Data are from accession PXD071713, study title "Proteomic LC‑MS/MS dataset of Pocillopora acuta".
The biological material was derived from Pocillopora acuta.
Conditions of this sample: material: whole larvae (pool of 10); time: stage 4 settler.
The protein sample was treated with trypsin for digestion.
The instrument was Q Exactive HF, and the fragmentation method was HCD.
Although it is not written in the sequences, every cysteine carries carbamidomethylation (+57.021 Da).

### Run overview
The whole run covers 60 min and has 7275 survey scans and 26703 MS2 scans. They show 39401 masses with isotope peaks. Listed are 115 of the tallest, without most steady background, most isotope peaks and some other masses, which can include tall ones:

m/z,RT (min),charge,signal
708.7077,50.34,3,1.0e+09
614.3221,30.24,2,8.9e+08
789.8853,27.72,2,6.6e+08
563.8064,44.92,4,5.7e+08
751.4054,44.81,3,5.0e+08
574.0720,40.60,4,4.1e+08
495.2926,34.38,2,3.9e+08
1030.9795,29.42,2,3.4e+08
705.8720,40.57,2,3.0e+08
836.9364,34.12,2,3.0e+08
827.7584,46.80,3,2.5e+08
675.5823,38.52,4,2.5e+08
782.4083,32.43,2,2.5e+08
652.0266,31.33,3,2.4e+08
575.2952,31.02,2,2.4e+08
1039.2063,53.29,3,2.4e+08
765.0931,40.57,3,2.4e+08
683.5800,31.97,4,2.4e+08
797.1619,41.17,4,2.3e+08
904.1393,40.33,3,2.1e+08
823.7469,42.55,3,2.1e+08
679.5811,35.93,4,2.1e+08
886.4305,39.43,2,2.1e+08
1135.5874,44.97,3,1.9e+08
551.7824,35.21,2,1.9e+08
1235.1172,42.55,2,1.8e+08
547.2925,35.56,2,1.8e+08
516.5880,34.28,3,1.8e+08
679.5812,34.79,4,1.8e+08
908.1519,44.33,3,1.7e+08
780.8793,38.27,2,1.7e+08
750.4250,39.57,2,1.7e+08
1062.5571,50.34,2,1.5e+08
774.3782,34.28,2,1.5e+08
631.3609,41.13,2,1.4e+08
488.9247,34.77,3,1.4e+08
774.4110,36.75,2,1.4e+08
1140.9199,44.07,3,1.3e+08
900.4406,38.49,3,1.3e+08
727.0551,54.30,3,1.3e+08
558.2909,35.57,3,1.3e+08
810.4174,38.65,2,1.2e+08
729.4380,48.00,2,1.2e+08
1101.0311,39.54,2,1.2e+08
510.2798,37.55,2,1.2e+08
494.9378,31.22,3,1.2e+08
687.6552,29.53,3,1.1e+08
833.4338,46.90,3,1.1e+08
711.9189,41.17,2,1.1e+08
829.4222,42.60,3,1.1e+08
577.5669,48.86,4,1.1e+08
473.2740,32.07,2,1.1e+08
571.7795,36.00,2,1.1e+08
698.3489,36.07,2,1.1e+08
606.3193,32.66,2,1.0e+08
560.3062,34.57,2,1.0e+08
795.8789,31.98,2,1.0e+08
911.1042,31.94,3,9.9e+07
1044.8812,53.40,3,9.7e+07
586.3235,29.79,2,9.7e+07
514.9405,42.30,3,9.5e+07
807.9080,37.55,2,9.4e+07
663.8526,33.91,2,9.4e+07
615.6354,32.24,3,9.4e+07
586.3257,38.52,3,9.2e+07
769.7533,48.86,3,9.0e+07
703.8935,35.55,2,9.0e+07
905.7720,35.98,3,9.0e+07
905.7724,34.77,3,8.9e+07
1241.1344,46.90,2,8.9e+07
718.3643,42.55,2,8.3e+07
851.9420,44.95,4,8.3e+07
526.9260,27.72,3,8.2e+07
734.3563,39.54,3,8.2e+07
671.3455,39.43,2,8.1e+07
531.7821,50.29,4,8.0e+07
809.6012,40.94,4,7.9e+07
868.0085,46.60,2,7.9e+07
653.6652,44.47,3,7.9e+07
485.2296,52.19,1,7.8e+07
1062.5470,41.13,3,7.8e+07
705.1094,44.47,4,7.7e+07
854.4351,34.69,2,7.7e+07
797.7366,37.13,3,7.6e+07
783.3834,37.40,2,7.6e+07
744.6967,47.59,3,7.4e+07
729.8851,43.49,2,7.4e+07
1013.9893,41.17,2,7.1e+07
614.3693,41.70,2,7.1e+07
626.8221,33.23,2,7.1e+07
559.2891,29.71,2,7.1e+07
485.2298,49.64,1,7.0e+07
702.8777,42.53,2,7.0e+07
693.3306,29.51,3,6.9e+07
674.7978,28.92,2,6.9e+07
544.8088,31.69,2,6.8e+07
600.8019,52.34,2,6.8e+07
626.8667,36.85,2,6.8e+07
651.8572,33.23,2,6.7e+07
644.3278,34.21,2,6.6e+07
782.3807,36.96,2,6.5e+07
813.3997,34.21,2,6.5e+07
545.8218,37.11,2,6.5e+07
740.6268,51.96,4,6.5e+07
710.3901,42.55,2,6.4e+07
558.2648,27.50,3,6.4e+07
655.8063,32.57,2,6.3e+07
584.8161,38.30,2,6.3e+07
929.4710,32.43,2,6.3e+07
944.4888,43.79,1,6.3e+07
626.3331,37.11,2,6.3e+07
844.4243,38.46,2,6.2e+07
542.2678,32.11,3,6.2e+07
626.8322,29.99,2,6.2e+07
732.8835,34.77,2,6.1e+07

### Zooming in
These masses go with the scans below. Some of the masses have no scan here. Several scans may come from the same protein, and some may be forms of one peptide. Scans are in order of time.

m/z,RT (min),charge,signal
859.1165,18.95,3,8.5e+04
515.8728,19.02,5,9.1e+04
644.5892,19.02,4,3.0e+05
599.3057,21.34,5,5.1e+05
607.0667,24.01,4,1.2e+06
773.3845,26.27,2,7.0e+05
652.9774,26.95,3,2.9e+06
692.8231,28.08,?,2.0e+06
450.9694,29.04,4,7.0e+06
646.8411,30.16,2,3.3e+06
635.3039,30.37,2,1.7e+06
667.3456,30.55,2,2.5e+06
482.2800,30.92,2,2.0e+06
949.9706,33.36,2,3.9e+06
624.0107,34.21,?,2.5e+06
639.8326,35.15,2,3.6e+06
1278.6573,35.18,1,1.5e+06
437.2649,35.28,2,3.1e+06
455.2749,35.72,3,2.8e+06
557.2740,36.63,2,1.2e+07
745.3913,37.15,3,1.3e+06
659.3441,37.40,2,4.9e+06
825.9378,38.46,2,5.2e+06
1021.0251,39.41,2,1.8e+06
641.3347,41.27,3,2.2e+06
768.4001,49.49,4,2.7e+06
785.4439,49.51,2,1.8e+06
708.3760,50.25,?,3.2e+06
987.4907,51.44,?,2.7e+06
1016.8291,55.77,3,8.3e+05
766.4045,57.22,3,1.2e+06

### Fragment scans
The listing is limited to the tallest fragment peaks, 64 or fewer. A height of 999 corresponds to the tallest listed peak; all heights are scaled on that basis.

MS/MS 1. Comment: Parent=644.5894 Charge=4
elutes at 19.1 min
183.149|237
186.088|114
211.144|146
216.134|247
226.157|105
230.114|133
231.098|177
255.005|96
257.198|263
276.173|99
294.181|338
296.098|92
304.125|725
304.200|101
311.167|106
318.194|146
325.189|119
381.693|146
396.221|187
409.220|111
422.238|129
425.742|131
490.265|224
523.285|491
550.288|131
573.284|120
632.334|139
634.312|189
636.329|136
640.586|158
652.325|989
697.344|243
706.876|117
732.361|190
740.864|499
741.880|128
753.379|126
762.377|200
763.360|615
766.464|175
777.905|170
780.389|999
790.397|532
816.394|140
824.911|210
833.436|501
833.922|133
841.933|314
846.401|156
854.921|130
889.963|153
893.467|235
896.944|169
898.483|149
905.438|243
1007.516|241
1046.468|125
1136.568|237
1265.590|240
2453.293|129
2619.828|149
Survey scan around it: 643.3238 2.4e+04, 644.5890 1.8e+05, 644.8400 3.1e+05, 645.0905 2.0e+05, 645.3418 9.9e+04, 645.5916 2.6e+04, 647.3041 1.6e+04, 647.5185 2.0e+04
Fragment ions: y6 (780.389), y5 (652.325), y6-NH3 (763.360), y13^2+ (790.397), b15-NH3^2+ (833.436), y12^2+ (740.864), y4 (523.285), y2 (294.181), b15^2+ (841.933), b2 (257.198), SK internal (216.134), y11^2+ (697.344), y15^2+ (905.438), y8 (1007.516), y10 (1265.590), PI-CO internal (183.149), y9 (1136.568), y7 (893.467), b9-NH3^2+ (490.265), y6-H2O (762.377), y12-NH3^2+ (732.361), y5-H2O (634.312), PINA internal (396.221), TE internal (231.098), b7 (766.464), y15-NH3^2+ (896.944), y14-NH3^2+ (846.401), b16-NH3^2+ (889.963), b16^2+ (898.483), PI internal (211.144), y6-H2O^2+ (381.693), b6-NH3^2+ (318.194), TQ internal (230.114), b8-NH3^2+ (425.742), y14^2+ (854.921), y3 (422.238), NA internal (186.088)
Possible sequences: {"KKPINANTEVSKEENIQETQFK": 0.99}
From: Uncharacterized protein (PMEA_00008413, A0AAU9WNB8, Pocillopora meandrina)

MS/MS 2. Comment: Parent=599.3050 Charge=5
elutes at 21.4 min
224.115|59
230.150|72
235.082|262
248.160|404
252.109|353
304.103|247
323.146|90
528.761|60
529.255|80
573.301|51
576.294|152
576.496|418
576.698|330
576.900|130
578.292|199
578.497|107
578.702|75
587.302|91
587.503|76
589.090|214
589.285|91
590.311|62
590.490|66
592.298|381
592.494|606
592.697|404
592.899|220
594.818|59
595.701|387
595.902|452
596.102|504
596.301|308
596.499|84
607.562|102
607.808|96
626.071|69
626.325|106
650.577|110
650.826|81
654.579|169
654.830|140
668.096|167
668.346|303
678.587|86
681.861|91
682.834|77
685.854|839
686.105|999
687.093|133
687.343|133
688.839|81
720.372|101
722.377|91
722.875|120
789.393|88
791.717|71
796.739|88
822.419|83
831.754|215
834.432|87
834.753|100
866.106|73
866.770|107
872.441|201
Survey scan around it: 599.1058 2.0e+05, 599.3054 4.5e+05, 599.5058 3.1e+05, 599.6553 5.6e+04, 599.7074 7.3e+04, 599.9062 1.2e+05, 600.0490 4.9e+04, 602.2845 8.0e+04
Fragment ions: none made
Possible sequences: none found

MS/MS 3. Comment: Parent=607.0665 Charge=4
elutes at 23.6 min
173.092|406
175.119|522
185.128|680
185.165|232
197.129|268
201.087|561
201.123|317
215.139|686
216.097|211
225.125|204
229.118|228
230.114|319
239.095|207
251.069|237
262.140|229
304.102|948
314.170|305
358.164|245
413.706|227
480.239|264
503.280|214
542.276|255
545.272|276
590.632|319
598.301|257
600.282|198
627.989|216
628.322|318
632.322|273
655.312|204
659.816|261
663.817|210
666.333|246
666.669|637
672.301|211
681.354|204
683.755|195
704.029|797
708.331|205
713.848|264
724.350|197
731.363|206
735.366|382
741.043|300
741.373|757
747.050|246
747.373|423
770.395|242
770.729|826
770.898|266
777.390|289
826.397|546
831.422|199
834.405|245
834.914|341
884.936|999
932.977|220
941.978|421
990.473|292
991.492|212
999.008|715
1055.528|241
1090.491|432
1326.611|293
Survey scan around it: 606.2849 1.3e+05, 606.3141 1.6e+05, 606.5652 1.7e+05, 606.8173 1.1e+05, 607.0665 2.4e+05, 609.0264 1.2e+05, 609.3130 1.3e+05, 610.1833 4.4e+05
Fragment ions: none made
Possible sequences: unidentified

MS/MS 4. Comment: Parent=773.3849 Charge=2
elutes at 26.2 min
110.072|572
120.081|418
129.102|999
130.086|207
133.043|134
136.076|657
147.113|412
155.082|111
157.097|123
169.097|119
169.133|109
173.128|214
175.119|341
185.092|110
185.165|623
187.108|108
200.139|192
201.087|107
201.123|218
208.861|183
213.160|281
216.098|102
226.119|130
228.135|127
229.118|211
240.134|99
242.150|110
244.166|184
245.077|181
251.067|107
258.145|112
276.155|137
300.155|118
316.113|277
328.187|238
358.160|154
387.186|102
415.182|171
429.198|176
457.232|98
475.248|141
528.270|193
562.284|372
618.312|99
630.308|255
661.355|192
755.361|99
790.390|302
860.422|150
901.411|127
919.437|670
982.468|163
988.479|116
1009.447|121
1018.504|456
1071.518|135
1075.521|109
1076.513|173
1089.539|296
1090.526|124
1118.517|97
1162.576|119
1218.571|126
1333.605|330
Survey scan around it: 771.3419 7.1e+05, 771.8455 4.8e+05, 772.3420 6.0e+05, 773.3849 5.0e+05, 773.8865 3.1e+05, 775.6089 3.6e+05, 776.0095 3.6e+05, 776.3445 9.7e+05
Fragment ions: y1-H2O (129.102), y8 (919.437), a2 (185.165), y9 (1018.504), y1 (147.113), y5 (562.284), y12 (1333.605), y7 (790.390), y10 (1089.539), b2 (213.160), DEA internal (316.113), b3 (328.187), y1-NH3 (130.086), b5 (528.270), y6 (661.355), LDEA internal (429.198), DEAV internal (415.182), LDE internal (358.160), y4 (475.248), y2 (276.155), b10 (1071.518), y11 (1218.571), EAV internal (300.155), y2-H2O (258.145), y3-NH3 (387.186), b4 (457.232)
Possible sequences: {"VLDEAVEEVSAQEK": 0.99}
From: Small nuclear ribonucleoprotein G (pdam_00012487, A0A3M6TKN2, Pocillopora damicornis)

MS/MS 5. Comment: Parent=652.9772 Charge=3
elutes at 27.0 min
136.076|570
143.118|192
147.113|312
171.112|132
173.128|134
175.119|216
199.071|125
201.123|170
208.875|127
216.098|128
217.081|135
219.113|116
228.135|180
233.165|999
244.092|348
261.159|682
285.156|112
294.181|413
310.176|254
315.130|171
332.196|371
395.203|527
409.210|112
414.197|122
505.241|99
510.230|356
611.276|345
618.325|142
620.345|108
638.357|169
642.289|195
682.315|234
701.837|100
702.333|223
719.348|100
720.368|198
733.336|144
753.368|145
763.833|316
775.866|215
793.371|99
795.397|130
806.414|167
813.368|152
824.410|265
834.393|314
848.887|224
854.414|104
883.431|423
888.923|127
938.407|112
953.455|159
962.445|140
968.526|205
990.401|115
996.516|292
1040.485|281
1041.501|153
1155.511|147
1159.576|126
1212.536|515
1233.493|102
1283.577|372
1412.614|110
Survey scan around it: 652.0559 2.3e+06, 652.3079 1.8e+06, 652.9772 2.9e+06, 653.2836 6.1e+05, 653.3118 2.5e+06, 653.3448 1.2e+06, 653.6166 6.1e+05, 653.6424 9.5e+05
Fragment ions: a2 (233.165), b2 (261.159), y11 (1212.536), y2 (294.181), y12 (1283.577), b3 (332.196), NE internal (244.092), y14^2+ (763.833), y1 (147.113), y9 (1040.485), y7 (824.410), y16^2+ (848.887), y12^2+ (642.289), AV-CO internal (143.118), NEA internal (315.130), y5 (638.357), y8 (953.455), y15^2+ (813.368), y10 (1155.511), SE internal (217.081), AV internal (171.112), NE-CO internal (216.098), SE-H2O internal (199.071), AVNE internal (414.197), FA internal (219.113), y3 (409.210), AVN internal (285.156), y13 (1412.614), y5-H2O (620.345)
Possible sequences: {"LFAVNEAGDSEADTKDFK": 0.99}
From: Uncharacterized protein (PMEA_00008413, A0AAU9WNB8, Pocillopora meandrina)
Looks chimeric with: LSEEEIAQHHEVFVGSEATDYGR, 4+, precursor 651.55. Ions: y1 (175.119), b2 (201.123), y3 (395.203), y4 (510.230), y5 (611.276), y6 (682.315)

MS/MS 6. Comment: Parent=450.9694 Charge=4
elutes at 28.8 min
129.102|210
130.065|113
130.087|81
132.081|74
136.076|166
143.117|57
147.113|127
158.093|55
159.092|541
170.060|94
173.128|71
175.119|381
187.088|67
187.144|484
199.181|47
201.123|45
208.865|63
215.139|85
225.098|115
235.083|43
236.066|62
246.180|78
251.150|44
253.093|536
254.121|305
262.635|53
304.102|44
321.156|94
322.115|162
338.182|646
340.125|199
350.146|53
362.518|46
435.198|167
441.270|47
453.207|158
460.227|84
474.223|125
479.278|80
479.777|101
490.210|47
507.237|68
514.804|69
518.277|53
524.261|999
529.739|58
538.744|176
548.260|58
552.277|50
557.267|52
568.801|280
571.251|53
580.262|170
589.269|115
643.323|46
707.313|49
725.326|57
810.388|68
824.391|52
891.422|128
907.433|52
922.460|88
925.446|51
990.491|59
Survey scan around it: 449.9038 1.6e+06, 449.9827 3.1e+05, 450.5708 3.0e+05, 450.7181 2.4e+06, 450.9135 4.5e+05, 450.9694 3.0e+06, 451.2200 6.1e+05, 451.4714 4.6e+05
Fragment ions: none made
Possible sequences: unidentified

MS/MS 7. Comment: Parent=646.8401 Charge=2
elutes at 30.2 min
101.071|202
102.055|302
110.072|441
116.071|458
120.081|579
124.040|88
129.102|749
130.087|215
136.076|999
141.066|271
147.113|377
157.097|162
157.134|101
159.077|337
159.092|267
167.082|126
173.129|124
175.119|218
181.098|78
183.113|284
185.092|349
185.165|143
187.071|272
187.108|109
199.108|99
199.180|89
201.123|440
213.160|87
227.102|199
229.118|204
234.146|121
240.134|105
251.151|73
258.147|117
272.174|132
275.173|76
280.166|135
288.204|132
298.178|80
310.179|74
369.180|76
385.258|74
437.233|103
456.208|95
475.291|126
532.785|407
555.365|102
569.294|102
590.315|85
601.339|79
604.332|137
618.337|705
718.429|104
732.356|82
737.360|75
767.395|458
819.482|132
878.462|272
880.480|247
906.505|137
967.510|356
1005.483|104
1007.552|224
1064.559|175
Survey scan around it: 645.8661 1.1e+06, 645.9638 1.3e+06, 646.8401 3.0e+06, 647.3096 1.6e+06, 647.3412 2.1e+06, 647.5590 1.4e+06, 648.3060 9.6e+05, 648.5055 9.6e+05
Fragment ions: Y immonium (136.076), a2 (159.077), a1 (102.055), b2 (187.071), y9 (1007.552), y1 (175.119), y8 (906.505), y2 (272.174), y7 (819.482), a3 (258.147), y6 (718.429), y5 (555.365), b5-H2O (456.208), b4-H2O (369.180), y3 (385.258)
Possible sequences: {"EGVTSTYGIIPR": 0.90}
From: ZP domain-containing protein (pdam_00010586, A0A3M6UU79, Pocillopora damicornis)

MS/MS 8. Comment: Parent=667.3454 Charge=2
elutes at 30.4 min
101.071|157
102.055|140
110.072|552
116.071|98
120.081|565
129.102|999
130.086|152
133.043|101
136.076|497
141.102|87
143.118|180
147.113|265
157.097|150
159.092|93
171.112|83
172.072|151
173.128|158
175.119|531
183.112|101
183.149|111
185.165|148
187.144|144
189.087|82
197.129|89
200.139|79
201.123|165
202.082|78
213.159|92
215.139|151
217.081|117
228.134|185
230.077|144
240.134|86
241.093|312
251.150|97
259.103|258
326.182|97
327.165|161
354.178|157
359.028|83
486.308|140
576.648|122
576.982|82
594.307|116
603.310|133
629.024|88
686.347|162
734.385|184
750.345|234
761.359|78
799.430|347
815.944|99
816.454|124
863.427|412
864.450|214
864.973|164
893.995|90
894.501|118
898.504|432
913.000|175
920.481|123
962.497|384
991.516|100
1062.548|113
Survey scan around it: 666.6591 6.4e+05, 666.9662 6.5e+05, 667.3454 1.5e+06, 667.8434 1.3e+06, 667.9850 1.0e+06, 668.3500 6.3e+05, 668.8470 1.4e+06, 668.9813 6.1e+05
Fragment ions: y1 (175.119), y8-CH4SO (898.504), y7 (863.427), y8 (962.497), y7-CH4SO (799.430), b3-H2O (241.093), b3 (259.103), y6 (750.345), y6-CH4SO (686.347), b4-H2O (354.178), b2 (172.072), E immonium (102.055), y5 (603.310)
Possible sequences: {"GNSIVIM(+15.99)EALDR": 0.99}
From: Small nuclear ribonucleoprotein G (pdam_00012487, A0A3M6TKN2, Pocillopora damicornis)

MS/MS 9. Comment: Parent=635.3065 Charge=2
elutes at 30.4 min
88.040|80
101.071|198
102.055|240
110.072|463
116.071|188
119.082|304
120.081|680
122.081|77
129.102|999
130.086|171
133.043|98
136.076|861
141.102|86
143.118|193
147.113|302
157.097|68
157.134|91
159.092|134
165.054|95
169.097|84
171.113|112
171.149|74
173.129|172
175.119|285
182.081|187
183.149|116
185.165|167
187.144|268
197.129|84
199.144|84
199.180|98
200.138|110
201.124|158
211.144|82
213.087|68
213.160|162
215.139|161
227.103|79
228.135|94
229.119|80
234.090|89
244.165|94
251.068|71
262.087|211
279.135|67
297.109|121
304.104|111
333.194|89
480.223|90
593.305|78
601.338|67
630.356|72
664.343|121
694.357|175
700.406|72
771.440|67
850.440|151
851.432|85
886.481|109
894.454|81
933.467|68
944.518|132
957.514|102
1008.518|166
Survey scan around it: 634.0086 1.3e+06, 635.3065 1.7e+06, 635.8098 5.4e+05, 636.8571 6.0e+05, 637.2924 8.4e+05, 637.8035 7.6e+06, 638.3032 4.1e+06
Fragment ions: y1-H2O (129.102), y1 (147.113), b2 (262.087), y5 (694.357), y1-NH3 (130.086), y8 (1008.518), W immonium (159.092), y8-CH4SO (944.518), C(cam) immonium (133.043), y3 (480.223), a2 (234.090), y2 (333.194), y4 (593.305), y5-CH4SO (630.356)
Possible sequences: {"TCNSITLM(+15.99)WK": 0.90}
From: Uncharacterized protein (PMEA_00008413, A0AAU9WNB8, Pocillopora meandrina)

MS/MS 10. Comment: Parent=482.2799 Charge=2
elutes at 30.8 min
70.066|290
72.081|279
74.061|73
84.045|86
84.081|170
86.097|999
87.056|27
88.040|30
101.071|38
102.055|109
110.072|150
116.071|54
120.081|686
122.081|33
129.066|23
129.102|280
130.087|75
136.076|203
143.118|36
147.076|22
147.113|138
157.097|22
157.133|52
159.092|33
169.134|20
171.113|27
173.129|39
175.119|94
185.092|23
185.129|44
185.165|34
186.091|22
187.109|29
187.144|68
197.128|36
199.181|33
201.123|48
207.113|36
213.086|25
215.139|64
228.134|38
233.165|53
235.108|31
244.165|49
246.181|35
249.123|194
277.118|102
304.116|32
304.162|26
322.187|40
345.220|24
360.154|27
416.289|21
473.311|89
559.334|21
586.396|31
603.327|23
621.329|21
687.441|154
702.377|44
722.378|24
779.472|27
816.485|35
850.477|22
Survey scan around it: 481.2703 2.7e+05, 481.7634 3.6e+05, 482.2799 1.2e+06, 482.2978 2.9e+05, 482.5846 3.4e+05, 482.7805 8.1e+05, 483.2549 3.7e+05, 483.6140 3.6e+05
Fragment ions: L/I immonium (86.097), F immonium (120.081), y1-H2O (129.102), V immonium (72.081), a2 (249.123), K-NH3 immonium (84.081), y7 (687.441), y1 (147.113), E immonium (102.055), b2 (277.118), y5 (473.311), E-H2O immonium (84.045), y1-NH3 (130.087), T immonium (74.061), TI-CO internal (187.144), TI internal (215.139), IGG internal (228.134), TI-H2O internal (197.128), IG-CO internal (143.118), y2 (246.181), y8 (816.485), y6 (586.396), IG internal (171.113), b3-H2O (360.154), y4 (416.289)
Possible sequences: {"FETIGGLVK": 0.99}
From: Uncharacterized protein (PMEA_00021566, A0AAU9VVV2, Pocillopora meandrina)

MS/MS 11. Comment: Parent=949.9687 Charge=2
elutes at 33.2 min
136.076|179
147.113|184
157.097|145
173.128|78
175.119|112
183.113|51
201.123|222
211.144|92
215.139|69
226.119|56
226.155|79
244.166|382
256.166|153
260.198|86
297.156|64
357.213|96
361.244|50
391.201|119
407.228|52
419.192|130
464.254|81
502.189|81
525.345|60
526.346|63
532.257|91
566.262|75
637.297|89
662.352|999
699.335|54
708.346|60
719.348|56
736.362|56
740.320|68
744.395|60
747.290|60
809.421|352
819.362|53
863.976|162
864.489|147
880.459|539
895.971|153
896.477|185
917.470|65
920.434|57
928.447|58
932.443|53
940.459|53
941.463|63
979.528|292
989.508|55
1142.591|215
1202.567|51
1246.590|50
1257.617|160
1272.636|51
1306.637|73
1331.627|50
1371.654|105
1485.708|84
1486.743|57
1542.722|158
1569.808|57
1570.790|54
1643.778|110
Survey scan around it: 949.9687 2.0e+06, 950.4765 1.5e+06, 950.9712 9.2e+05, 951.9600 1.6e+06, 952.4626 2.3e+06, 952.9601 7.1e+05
Fragment ions: y6 (662.352), y8 (880.459), y2 (244.166), y7 (809.421), y9 (979.528), VT internal (201.123), y10 (1142.591), y1 (147.113), Y immonium (136.076), y11 (1257.617), y14 (1542.722), b3 (256.166), b2 (157.097), PTGY internal (419.192), y15 (1643.778), y12 (1371.654), b4 (357.213), y13 (1485.708), y4 (464.254), y2-H2O (226.155), VT-CO internal (173.128), b8-NH3 (740.320), precursor-NH3^2+ (941.463), y3 (407.228), VT-H2O internal (183.113)
Possible sequences: {"GVVTGNNDYVAFPTGYPK": 0.99}
From: Uncharacterized protein (PMEA_00021566, A0AAU9VVV2, Pocillopora meandrina)

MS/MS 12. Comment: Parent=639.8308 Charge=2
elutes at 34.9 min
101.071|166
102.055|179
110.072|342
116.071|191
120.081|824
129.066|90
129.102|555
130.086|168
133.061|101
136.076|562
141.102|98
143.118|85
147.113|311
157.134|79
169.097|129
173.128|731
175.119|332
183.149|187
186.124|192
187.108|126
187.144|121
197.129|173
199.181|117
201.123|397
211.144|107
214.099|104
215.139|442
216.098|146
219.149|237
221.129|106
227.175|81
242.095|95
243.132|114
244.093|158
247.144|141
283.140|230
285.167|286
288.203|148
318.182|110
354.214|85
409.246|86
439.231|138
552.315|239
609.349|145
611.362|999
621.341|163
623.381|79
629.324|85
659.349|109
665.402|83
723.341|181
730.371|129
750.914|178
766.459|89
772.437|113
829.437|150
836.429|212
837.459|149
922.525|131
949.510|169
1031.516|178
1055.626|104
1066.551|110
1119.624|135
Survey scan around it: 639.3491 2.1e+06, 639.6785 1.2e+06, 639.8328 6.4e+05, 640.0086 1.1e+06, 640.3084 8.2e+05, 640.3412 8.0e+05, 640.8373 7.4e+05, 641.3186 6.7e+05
Fragment ions: F immonium (120.081), y1 (175.119), a2 (219.149), E immonium (102.055), y9 (1031.516), y7 (829.437), y2 (288.203), b2 (247.144), y6 (730.371), b3 (318.182), y5 (629.324)
Possible sequences: {"FVAMVTPEDLR isolated at M+1": 0.90}
From: Uncharacterized protein (pdam_00001946, A0A3M6TQ08, Pocillopora damicornis)

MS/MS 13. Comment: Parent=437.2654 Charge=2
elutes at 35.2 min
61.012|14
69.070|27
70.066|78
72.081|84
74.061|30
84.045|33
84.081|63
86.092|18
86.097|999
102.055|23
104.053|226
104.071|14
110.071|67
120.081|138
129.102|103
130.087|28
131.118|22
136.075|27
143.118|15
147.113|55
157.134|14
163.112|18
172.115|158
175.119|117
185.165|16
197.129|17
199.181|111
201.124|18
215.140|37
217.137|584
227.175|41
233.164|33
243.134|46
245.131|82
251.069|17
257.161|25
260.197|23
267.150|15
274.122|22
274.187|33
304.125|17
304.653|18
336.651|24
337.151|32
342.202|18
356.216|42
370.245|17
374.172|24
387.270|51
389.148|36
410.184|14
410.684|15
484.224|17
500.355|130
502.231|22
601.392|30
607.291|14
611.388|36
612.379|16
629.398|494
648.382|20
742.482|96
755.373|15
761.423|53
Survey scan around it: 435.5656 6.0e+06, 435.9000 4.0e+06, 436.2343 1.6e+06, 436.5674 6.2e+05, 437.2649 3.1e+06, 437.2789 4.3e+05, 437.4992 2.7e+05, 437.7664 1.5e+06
Fragment ions: L/I immonium (86.097), a2 (217.137), y5 (629.398), M immonium (104.053), y4 (500.355), y1 (175.119), LL-CO internal (199.181), y6 (742.482), V immonium (72.081), b2 (245.131), y3 (387.270), IE internal (243.134), IEL internal (356.216), LL internal (227.175), IE-CO internal (215.140), y5-H2O (611.388), y2 (274.187), E-H2O immonium (84.045), y2-NH3 (257.161), b3 (374.172), E immonium (102.055), y3-NH3 (370.245)
Possible sequences: {"MIELLVR": 0.99}
From: Uncharacterized protein (PMEA_00008413, A0AAU9WNB8, Pocillopora meandrina)

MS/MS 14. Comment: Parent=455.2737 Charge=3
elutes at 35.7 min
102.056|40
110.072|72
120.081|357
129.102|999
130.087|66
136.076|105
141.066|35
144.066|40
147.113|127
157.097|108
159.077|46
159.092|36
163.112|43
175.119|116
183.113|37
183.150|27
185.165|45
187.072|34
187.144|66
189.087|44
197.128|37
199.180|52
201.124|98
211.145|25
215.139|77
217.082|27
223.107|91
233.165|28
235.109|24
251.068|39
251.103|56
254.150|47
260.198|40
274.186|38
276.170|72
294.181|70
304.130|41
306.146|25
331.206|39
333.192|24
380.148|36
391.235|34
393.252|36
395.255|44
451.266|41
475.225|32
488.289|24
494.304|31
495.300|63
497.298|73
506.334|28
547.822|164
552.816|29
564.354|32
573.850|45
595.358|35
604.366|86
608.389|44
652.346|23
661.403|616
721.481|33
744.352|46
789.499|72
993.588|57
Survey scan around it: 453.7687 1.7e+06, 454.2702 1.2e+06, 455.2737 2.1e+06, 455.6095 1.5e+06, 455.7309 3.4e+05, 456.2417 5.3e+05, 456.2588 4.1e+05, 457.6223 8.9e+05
Fragment ions: a2 (129.102), y5 (661.403), F immonium (120.081), y9^2+ (547.822), y1 (175.119), b2 (157.097), Y immonium (136.076), y10^2+ (604.366), LT internal (215.139), y8^2+ (497.298), FK internal (276.170), y6 (789.499), LT-CO internal (187.144), y8 (993.588), TG internal (159.077), y6^2+ (395.255), y3 (451.266), y5^2+ (331.206), LT-H2O internal (197.128), TG-H2O internal (141.066), b11^2+ (595.358), y4 (564.354), PI-CO internal (183.150), PI internal (211.145), TGF internal (306.146), GFK internal (333.192)
Possible sequences: {"GVLTGFKPIYLR": 0.99}
From: ZP domain-containing protein (pdam_00010586, A0A3M6UU79, Pocillopora damicornis)

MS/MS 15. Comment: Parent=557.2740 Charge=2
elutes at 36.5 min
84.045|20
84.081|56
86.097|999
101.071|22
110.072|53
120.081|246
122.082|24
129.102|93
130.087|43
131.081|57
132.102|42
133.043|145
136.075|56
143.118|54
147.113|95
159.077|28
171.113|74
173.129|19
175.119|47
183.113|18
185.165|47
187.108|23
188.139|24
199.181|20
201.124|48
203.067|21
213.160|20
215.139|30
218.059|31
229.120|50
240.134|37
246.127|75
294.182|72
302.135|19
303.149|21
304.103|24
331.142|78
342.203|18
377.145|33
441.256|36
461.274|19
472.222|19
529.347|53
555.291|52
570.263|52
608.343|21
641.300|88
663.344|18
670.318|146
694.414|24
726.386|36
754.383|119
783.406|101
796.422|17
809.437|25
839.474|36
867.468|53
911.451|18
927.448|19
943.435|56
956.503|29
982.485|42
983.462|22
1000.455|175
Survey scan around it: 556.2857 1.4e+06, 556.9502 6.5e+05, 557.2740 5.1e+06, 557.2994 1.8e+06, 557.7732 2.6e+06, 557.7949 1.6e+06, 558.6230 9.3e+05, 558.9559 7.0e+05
Fragment ions: L/I immonium (86.097), F immonium (120.081), y8 (1000.455), y5 (670.318), C(cam) immonium (133.043), y6 (783.406), y1 (147.113), y1-H2O (129.102), b3 (331.142), b2 (171.113), y2 (294.182), K-NH3 immonium (84.081), y7 (943.435), a2 (143.118), y4 (555.291), ID internal (229.120), ID-CO internal (201.124), y1-NH3 (130.087), y3 (441.256), DNF internal (377.145), GC internal (218.059), a3 (303.149), y7^2+ (472.222)
Possible sequences: {"LGCIDNFFK": 0.99}
From: Domain of unknown function DB domain-containing protein (pdam_00017920, A0A3M6TDE0, Pocillopora damicornis)

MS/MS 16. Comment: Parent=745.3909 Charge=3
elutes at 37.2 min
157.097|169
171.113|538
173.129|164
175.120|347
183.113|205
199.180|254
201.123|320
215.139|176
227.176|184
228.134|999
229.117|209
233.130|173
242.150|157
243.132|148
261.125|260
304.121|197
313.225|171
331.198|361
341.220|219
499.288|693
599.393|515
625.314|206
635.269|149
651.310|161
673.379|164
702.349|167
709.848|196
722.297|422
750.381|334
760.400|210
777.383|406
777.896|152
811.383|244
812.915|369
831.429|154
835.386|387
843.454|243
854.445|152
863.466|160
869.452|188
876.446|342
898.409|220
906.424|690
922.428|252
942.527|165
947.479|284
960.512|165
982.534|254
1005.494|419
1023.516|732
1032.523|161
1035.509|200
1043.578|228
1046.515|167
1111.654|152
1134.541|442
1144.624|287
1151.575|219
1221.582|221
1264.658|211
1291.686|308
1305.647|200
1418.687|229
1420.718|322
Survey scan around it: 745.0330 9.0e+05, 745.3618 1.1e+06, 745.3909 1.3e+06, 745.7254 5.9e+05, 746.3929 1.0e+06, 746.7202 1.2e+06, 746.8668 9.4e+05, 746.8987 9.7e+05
Fragment ions: b3 (228.134), y19-H2O^2+ (1023.516), b2 (171.113), y5 (599.393), y12 (1420.718), y11 (1291.686), y10 (1144.624), y17^2+ (947.479), y7 (843.454), y9 (1043.578), b4 (341.220), y13^2+ (760.400), b20-H2O^2+ (1035.509), a4 (313.225), y12-NH3^2+ (702.349), y8 (942.527), y19^2+ (1032.523), y15^2+ (854.445)
Possible sequences: {"GLGLGESTVEFTTVEDPLNKK": 0.99}
From: Uridylate-specific endoribonuclease (PMEA_00002010, A0AAU9WB04, Pocillopora meandrina)

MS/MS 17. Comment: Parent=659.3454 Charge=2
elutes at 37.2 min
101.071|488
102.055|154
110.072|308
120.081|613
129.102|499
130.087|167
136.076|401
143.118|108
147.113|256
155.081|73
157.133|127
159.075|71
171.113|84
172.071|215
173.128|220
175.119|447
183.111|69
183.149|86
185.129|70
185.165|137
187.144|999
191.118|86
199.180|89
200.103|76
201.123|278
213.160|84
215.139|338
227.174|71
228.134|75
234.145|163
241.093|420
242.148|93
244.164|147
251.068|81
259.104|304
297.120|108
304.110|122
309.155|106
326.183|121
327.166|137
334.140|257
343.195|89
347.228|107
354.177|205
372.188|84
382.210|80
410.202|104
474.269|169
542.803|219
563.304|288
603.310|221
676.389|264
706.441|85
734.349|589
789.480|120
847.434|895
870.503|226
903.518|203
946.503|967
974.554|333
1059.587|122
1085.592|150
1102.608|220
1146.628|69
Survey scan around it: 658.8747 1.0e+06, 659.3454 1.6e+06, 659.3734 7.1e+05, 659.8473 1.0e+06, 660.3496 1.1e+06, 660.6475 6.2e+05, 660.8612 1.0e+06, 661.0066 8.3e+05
Against scan 8, this peptide measures about 16.00 Da lighter. Recurring here: scan 8's b2, b3, y1 and y5. Shifted by that mass: that scan's y6 to 734.349, y7 to 847.434, y8 to 946.503.
Fragment ions: y8 (946.503), y7 (847.434), y6 (734.349), y1 (175.119), b3-H2O (241.093), b3 (259.104), y5 (603.310), b2 (172.071), b4-H2O (354.177), y4 (474.269), E immonium (102.055), y9 (1059.587), b4 (372.188), y10 (1146.628)
Possible sequences: {"GNSIVIMEALDR": 0.99}
From: Small nuclear ribonucleoprotein G (pdam_00012487, A0A3M6TKN2, Pocillopora damicornis)
Looks chimeric with: TLQANLLSEISK, 2+, precursor 658.87. Ions: y1 (147.113), b2 (215.139), y2 (234.145), y3 (347.228), y5 (563.304), y6 (676.389), y8 (903.518), y9 (974.554), y10 (1102.608)

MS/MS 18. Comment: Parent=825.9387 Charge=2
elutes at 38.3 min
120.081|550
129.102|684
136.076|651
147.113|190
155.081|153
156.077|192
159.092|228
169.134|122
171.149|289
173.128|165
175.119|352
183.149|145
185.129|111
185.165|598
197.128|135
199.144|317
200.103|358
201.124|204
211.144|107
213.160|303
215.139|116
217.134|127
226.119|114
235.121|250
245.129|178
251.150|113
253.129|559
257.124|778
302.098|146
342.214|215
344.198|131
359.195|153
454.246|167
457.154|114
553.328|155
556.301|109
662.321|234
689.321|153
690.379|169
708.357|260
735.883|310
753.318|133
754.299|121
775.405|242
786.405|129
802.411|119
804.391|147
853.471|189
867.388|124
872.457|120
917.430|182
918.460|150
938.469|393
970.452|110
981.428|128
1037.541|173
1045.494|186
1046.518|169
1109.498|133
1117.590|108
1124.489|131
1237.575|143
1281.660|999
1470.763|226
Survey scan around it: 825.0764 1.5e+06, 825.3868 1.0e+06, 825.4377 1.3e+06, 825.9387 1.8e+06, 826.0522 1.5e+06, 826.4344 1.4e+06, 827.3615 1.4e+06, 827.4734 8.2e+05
Fragment ions: y12 (1281.660), b3 (257.124), Y immonium (136.076), F immonium (120.081), y9 (938.469), b2 (200.103), y1 (175.119), y8 (775.405), y7 (662.321), y10 (1037.541), PFV internal (344.198)
Possible sequences: {"AQGLPFVYISANSGAR": 0.90}
From: Uncharacterized protein (pdam_00001946, A0A3M6TQ08, Pocillopora damicornis)

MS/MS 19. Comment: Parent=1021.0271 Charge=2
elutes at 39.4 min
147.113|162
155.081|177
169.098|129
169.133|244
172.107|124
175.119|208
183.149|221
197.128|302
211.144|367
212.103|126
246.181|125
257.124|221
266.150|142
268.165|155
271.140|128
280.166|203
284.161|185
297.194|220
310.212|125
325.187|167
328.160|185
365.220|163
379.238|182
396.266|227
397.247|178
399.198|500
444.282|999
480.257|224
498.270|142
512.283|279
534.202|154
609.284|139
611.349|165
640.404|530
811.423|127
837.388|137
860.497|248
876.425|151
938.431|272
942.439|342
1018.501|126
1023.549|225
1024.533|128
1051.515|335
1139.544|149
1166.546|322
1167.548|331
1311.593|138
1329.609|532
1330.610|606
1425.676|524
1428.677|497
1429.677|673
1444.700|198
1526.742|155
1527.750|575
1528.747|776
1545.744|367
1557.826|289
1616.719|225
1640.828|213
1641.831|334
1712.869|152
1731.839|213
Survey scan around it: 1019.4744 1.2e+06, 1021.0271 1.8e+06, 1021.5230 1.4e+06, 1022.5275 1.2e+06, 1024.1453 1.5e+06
Fragment ions: y4 (444.282), y6 (640.404), b2 (211.144), y13 (1545.744), y9^2+ (512.283), y9 (1023.549), a2 (183.149), y15 (1731.839), y12 (1444.700), PVS internal (284.161), b4-H2O (379.238), b4 (397.247), y1 (147.113), PVS-H2O internal (266.150), b9 (1018.501), b3 (310.212), y2 (246.181)
Possible sequences: {"IPVSVTCNFYGYPVPTVK": 0.99}
From: Uncharacterized protein (PMEA_00008413, A0AAU9WNB8, Pocillopora meandrina)

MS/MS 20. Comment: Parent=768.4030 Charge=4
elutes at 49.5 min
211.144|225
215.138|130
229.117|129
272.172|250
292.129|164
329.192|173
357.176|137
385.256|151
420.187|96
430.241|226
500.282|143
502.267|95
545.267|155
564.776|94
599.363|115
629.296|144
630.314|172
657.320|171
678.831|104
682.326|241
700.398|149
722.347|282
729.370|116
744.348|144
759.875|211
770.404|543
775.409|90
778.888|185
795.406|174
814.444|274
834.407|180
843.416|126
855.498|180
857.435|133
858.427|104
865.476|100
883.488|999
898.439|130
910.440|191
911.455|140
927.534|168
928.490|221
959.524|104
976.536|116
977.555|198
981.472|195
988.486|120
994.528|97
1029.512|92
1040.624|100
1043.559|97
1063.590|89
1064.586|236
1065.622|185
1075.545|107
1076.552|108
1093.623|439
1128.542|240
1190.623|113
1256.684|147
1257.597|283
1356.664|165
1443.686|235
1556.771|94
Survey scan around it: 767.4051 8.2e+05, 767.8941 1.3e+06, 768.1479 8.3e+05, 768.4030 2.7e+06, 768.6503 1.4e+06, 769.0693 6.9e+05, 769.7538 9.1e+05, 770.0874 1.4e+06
Fragment ions: b7 (883.488), b6 (770.404), b9 (1093.623), y11 (1257.597), y13^2+ (722.347), y6 (682.326), y10 (1128.542), y13 (1443.686), y4 (430.241), LP internal (211.144), y9 (981.472), y8 (910.440), y14^2+ (778.888), y15-NH3^2+ (834.407), a7 (855.498), y7 (795.406), y3 (329.192), b5 (657.320), y12 (1356.664), YQ internal (292.129), y5 (545.267), b10 (1256.684), y11^2+ (629.296), y16-NH3^2+ (898.439), VE internal (229.117), y17^2+ (988.486), y19^3+ (729.370), y12^2+ (678.831), b7-H2O (865.476), YQQ internal (420.187), PIYQ internal (502.267), y10^2+ (564.776), y14 (1556.771)
Possible sequences: {"EREELLLPIYQQISVEFADLHDTPGR isolated at M+2": 0.98}
From: Uncharacterized protein (pdam_00001946, A0A3M6TQ08, Pocillopora damicornis)

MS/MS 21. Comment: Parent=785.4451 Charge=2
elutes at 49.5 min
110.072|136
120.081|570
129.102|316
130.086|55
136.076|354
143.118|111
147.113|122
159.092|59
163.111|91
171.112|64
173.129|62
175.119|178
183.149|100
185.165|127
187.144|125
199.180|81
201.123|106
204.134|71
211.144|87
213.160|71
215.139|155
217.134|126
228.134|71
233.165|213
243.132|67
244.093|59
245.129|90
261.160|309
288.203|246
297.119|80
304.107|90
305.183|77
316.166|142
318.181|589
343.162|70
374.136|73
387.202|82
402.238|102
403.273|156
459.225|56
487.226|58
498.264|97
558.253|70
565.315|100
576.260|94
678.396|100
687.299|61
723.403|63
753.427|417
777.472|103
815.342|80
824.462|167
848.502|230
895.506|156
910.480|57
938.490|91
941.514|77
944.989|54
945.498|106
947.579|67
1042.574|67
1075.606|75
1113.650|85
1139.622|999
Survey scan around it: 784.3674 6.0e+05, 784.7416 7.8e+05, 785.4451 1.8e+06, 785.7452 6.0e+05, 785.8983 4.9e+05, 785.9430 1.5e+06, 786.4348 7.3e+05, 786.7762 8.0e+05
Fragment ions: y11 (1139.622), b3 (318.181), F immonium (120.081), y7 (753.427), b2 (261.160), y2 (288.203), a2 (233.165), y1 (175.119), y8 (824.462), y9 (895.506), PFA internal (316.166), PF-CO internal (217.134), LG-CO internal (143.118), IP-CO internal (183.149), PF internal (245.129), IP internal (211.144), PFAA internal (387.202), y10 (1042.574), LG internal (171.112)
Possible sequences: {"FLGIPFAAPPVGDLR": 0.99}
From: Carboxylic ester hydrolase (pdam_00015537, A0A3M6UFV1, Pocillopora damicornis)

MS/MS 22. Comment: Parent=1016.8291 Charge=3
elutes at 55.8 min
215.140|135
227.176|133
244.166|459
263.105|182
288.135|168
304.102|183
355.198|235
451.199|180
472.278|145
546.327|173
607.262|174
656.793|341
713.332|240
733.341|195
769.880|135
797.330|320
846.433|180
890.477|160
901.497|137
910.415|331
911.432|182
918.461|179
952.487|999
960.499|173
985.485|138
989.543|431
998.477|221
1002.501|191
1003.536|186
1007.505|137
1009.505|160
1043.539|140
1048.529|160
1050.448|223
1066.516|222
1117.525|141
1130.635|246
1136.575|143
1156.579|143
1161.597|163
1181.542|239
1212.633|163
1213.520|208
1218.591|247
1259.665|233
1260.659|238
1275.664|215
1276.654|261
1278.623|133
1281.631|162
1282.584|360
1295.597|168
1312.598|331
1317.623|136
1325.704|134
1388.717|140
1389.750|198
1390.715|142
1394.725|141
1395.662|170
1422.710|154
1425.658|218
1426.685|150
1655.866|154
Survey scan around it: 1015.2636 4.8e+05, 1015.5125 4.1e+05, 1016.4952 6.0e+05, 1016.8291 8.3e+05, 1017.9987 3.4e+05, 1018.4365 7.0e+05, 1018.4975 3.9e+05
Fragment ions: y12 (1282.584), y8 (910.415), b12 (1312.598), y7 (797.330), y12-CH4SO (1218.591), y11 (1181.542), b10 (1050.448), y10 (1066.516), b13 (1425.658), b11 (1213.520), y7-CH4SO (733.341), y13 (1395.662), y9 (1009.505)
Possible sequences: {"AGQENTASQYYVLLLLTDGVLSDM(+15.99)AETK isolated at M+2": 0.90}
From: C2 domain-containing protein (PMEA_00027792, A0AAU9XR55, Pocillopora meandrina)

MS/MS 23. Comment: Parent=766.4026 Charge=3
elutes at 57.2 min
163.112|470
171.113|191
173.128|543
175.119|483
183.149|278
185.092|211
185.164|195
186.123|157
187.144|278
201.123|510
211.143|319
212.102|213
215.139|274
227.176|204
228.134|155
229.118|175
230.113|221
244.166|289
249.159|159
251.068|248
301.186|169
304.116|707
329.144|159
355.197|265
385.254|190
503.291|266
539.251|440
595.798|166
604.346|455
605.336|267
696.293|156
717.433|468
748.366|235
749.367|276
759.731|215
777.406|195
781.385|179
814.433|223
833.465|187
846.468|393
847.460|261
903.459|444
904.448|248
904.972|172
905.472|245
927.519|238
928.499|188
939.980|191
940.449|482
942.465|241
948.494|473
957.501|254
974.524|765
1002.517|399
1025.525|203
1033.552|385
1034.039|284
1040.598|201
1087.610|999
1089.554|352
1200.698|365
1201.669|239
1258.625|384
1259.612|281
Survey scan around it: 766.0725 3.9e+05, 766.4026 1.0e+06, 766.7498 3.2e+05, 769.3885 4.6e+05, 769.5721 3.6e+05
Fragment ions: y9 (1087.610), y8 (974.524), LS-CO internal (173.128), LS internal (201.123), y1 (175.119), b9-H2O (940.449), y16^2+ (948.494), y6 (717.433), y5 (604.346), b10-H2O^2+ (539.251), y7 (846.468), y18^2+ (1033.552), y10 (1200.698), LT-CO internal (187.144), LT internal (215.139), y4 (503.291), y14^2+ (847.460), y8-NH3 (957.501), y15^2+ 13C (905.472), b2 (230.113), precursor-H2O^3+ (759.731), b2-H2O (212.102), LL internal (227.176), GL internal (171.113), y16-NH3^2+ (939.980), b14-NH3^2+ (781.385), y15^2+ (904.972), b11-H2O^2+ (595.798), LN internal (228.134)
Possible sequences: {"QTGLSDELNHLLQELTTLNR isolated at M+2": 0.98}
From: Uncharacterized protein (pdam_00001946, A0A3M6TQ08, Pocillopora damicornis)

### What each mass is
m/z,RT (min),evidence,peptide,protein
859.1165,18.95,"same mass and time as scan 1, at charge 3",KKPINANTEVSKEENIQETQFK,Uncharacterized protein (A0AAU9WNB8)
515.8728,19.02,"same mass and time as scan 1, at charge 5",KKPINANTEVSKEENIQETQFK,Uncharacterized protein (A0AAU9WNB8)
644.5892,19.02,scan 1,KKPINANTEVSKEENIQETQFK,Uncharacterized protein (A0AAU9WNB8)
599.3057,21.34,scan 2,unknown,-
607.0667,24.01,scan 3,unknown,-
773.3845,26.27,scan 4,VLDEAVEEVSAQEK,Small nuclear ribonucleoprotein G (A0A3M6TKN2)
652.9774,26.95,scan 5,LFAVNEAGDSEADTKDFK,Uncharacterized protein (A0AAU9WNB8)
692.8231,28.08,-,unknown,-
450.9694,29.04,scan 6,unknown,-
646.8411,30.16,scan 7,EGVTSTYGIIPR,ZP domain-containing protein (A0A3M6UU79)
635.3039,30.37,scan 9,TCNSITLM(+15.99)WK,Uncharacterized protein (A0AAU9WNB8)
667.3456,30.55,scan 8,GNSIVIM(+15.99)EALDR,Small nuclear ribonucleoprotein G (A0A3M6TKN2)
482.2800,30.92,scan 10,FETIGGLVK,Uncharacterized protein (A0AAU9VVV2)
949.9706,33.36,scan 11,GVVTGNNDYVAFPTGYPK,Uncharacterized protein (A0AAU9VVV2)
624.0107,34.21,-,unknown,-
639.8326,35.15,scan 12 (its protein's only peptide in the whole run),FVAMVTPEDLR isolated at M+1,Uncharacterized protein (A0A3M6TQ08) (rests on one peptide)
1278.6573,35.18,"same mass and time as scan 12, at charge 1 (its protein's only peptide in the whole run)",FVAMVTPEDLR isolated at M+1,Uncharacterized protein (A0A3M6TQ08) (rests on one peptide)
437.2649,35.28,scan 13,MIELLVR,Uncharacterized protein (A0AAU9WNB8)
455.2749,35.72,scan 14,GVLTGFKPIYLR,ZP domain-containing protein (A0A3M6UU79)
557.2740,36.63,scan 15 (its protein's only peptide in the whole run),LGCIDNFFK,Domain of unknown function DB domain-containing protein (A0A3M6TDE0) (rests on one peptide)
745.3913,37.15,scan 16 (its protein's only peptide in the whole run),GLGLGESTVEFTTVEDPLNKK,Uridylate-specific endoribonuclease (A0AAU9WB04) (rests on one peptide)
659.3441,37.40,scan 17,GNSIVIMEALDR,Small nuclear ribonucleoprotein G (A0A3M6TKN2)
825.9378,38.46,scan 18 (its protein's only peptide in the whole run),AQGLPFVYISANSGAR,Uncharacterized protein (A0A3M6TQ08) (rests on one peptide)
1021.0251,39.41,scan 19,IPVSVTCNFYGYPVPTVK,Uncharacterized protein (A0AAU9WNB8)
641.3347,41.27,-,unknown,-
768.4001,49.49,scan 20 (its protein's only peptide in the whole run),EREELLLPIYQQISVEFADLHDTPGR isolated at M+2,Uncharacterized protein (A0A3M6TQ08) (rests on one peptide)
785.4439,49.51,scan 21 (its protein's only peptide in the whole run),FLGIPFAAPPVGDLR,Carboxylic ester hydrolase (A0A3M6UFV1) (rests on one peptide)
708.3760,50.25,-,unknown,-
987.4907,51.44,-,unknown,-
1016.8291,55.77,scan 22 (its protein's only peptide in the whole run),AGQENTASQYYVLLLLTDGVLSDM(+15.99)AETK isolated at M+2,C2 domain-containing protein (A0AAU9XR55) (rests on one peptide)
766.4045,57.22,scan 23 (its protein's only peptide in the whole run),QTGLSDELNHLLQELTTLNR isolated at M+2,Uncharacterized protein (A0A3M6TQ08) (rests on one peptide)

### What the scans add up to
- Scans 1, 5, 9, 13 and 19: 5 peptides of Uncharacterized protein (PMEA_00008413, A0AAU9WNB8, Pocillopora meandrina). These scans cover residues 407-413, 435-452, 517-526, 642-663 and 677-694 of its 823 residues.
- Scans 4, 8 and 17: 2 peptides of Small nuclear ribonucleoprotein G (pdam_00012487, A0A3M6TKN2, Pocillopora damicornis). These scans cover residues 41-54 and 64-75 of its 77 residues.
- Scans 7 and 14: 2 peptides of ZP domain-containing protein (pdam_00010586, A0A3M6UU79, Pocillopora damicornis). These scans cover residues 817-828 and 897-908 of its 1141 residues.
- Scans 10 and 11: 2 peptides of Uncharacterized protein (PMEA_00021566, A0AAU9VVV2, Pocillopora meandrina). These scans cover residues 268-294 of its 679 residues.
- Scans 12, 18, 20 and 23: 4 peptides of Uncharacterized protein (pdam_00001946, A0A3M6TQ08, Pocillopora damicornis). These scans cover residues 81-91, 971-990, 1598-1613 and 2035-2060 of its 2219 residues.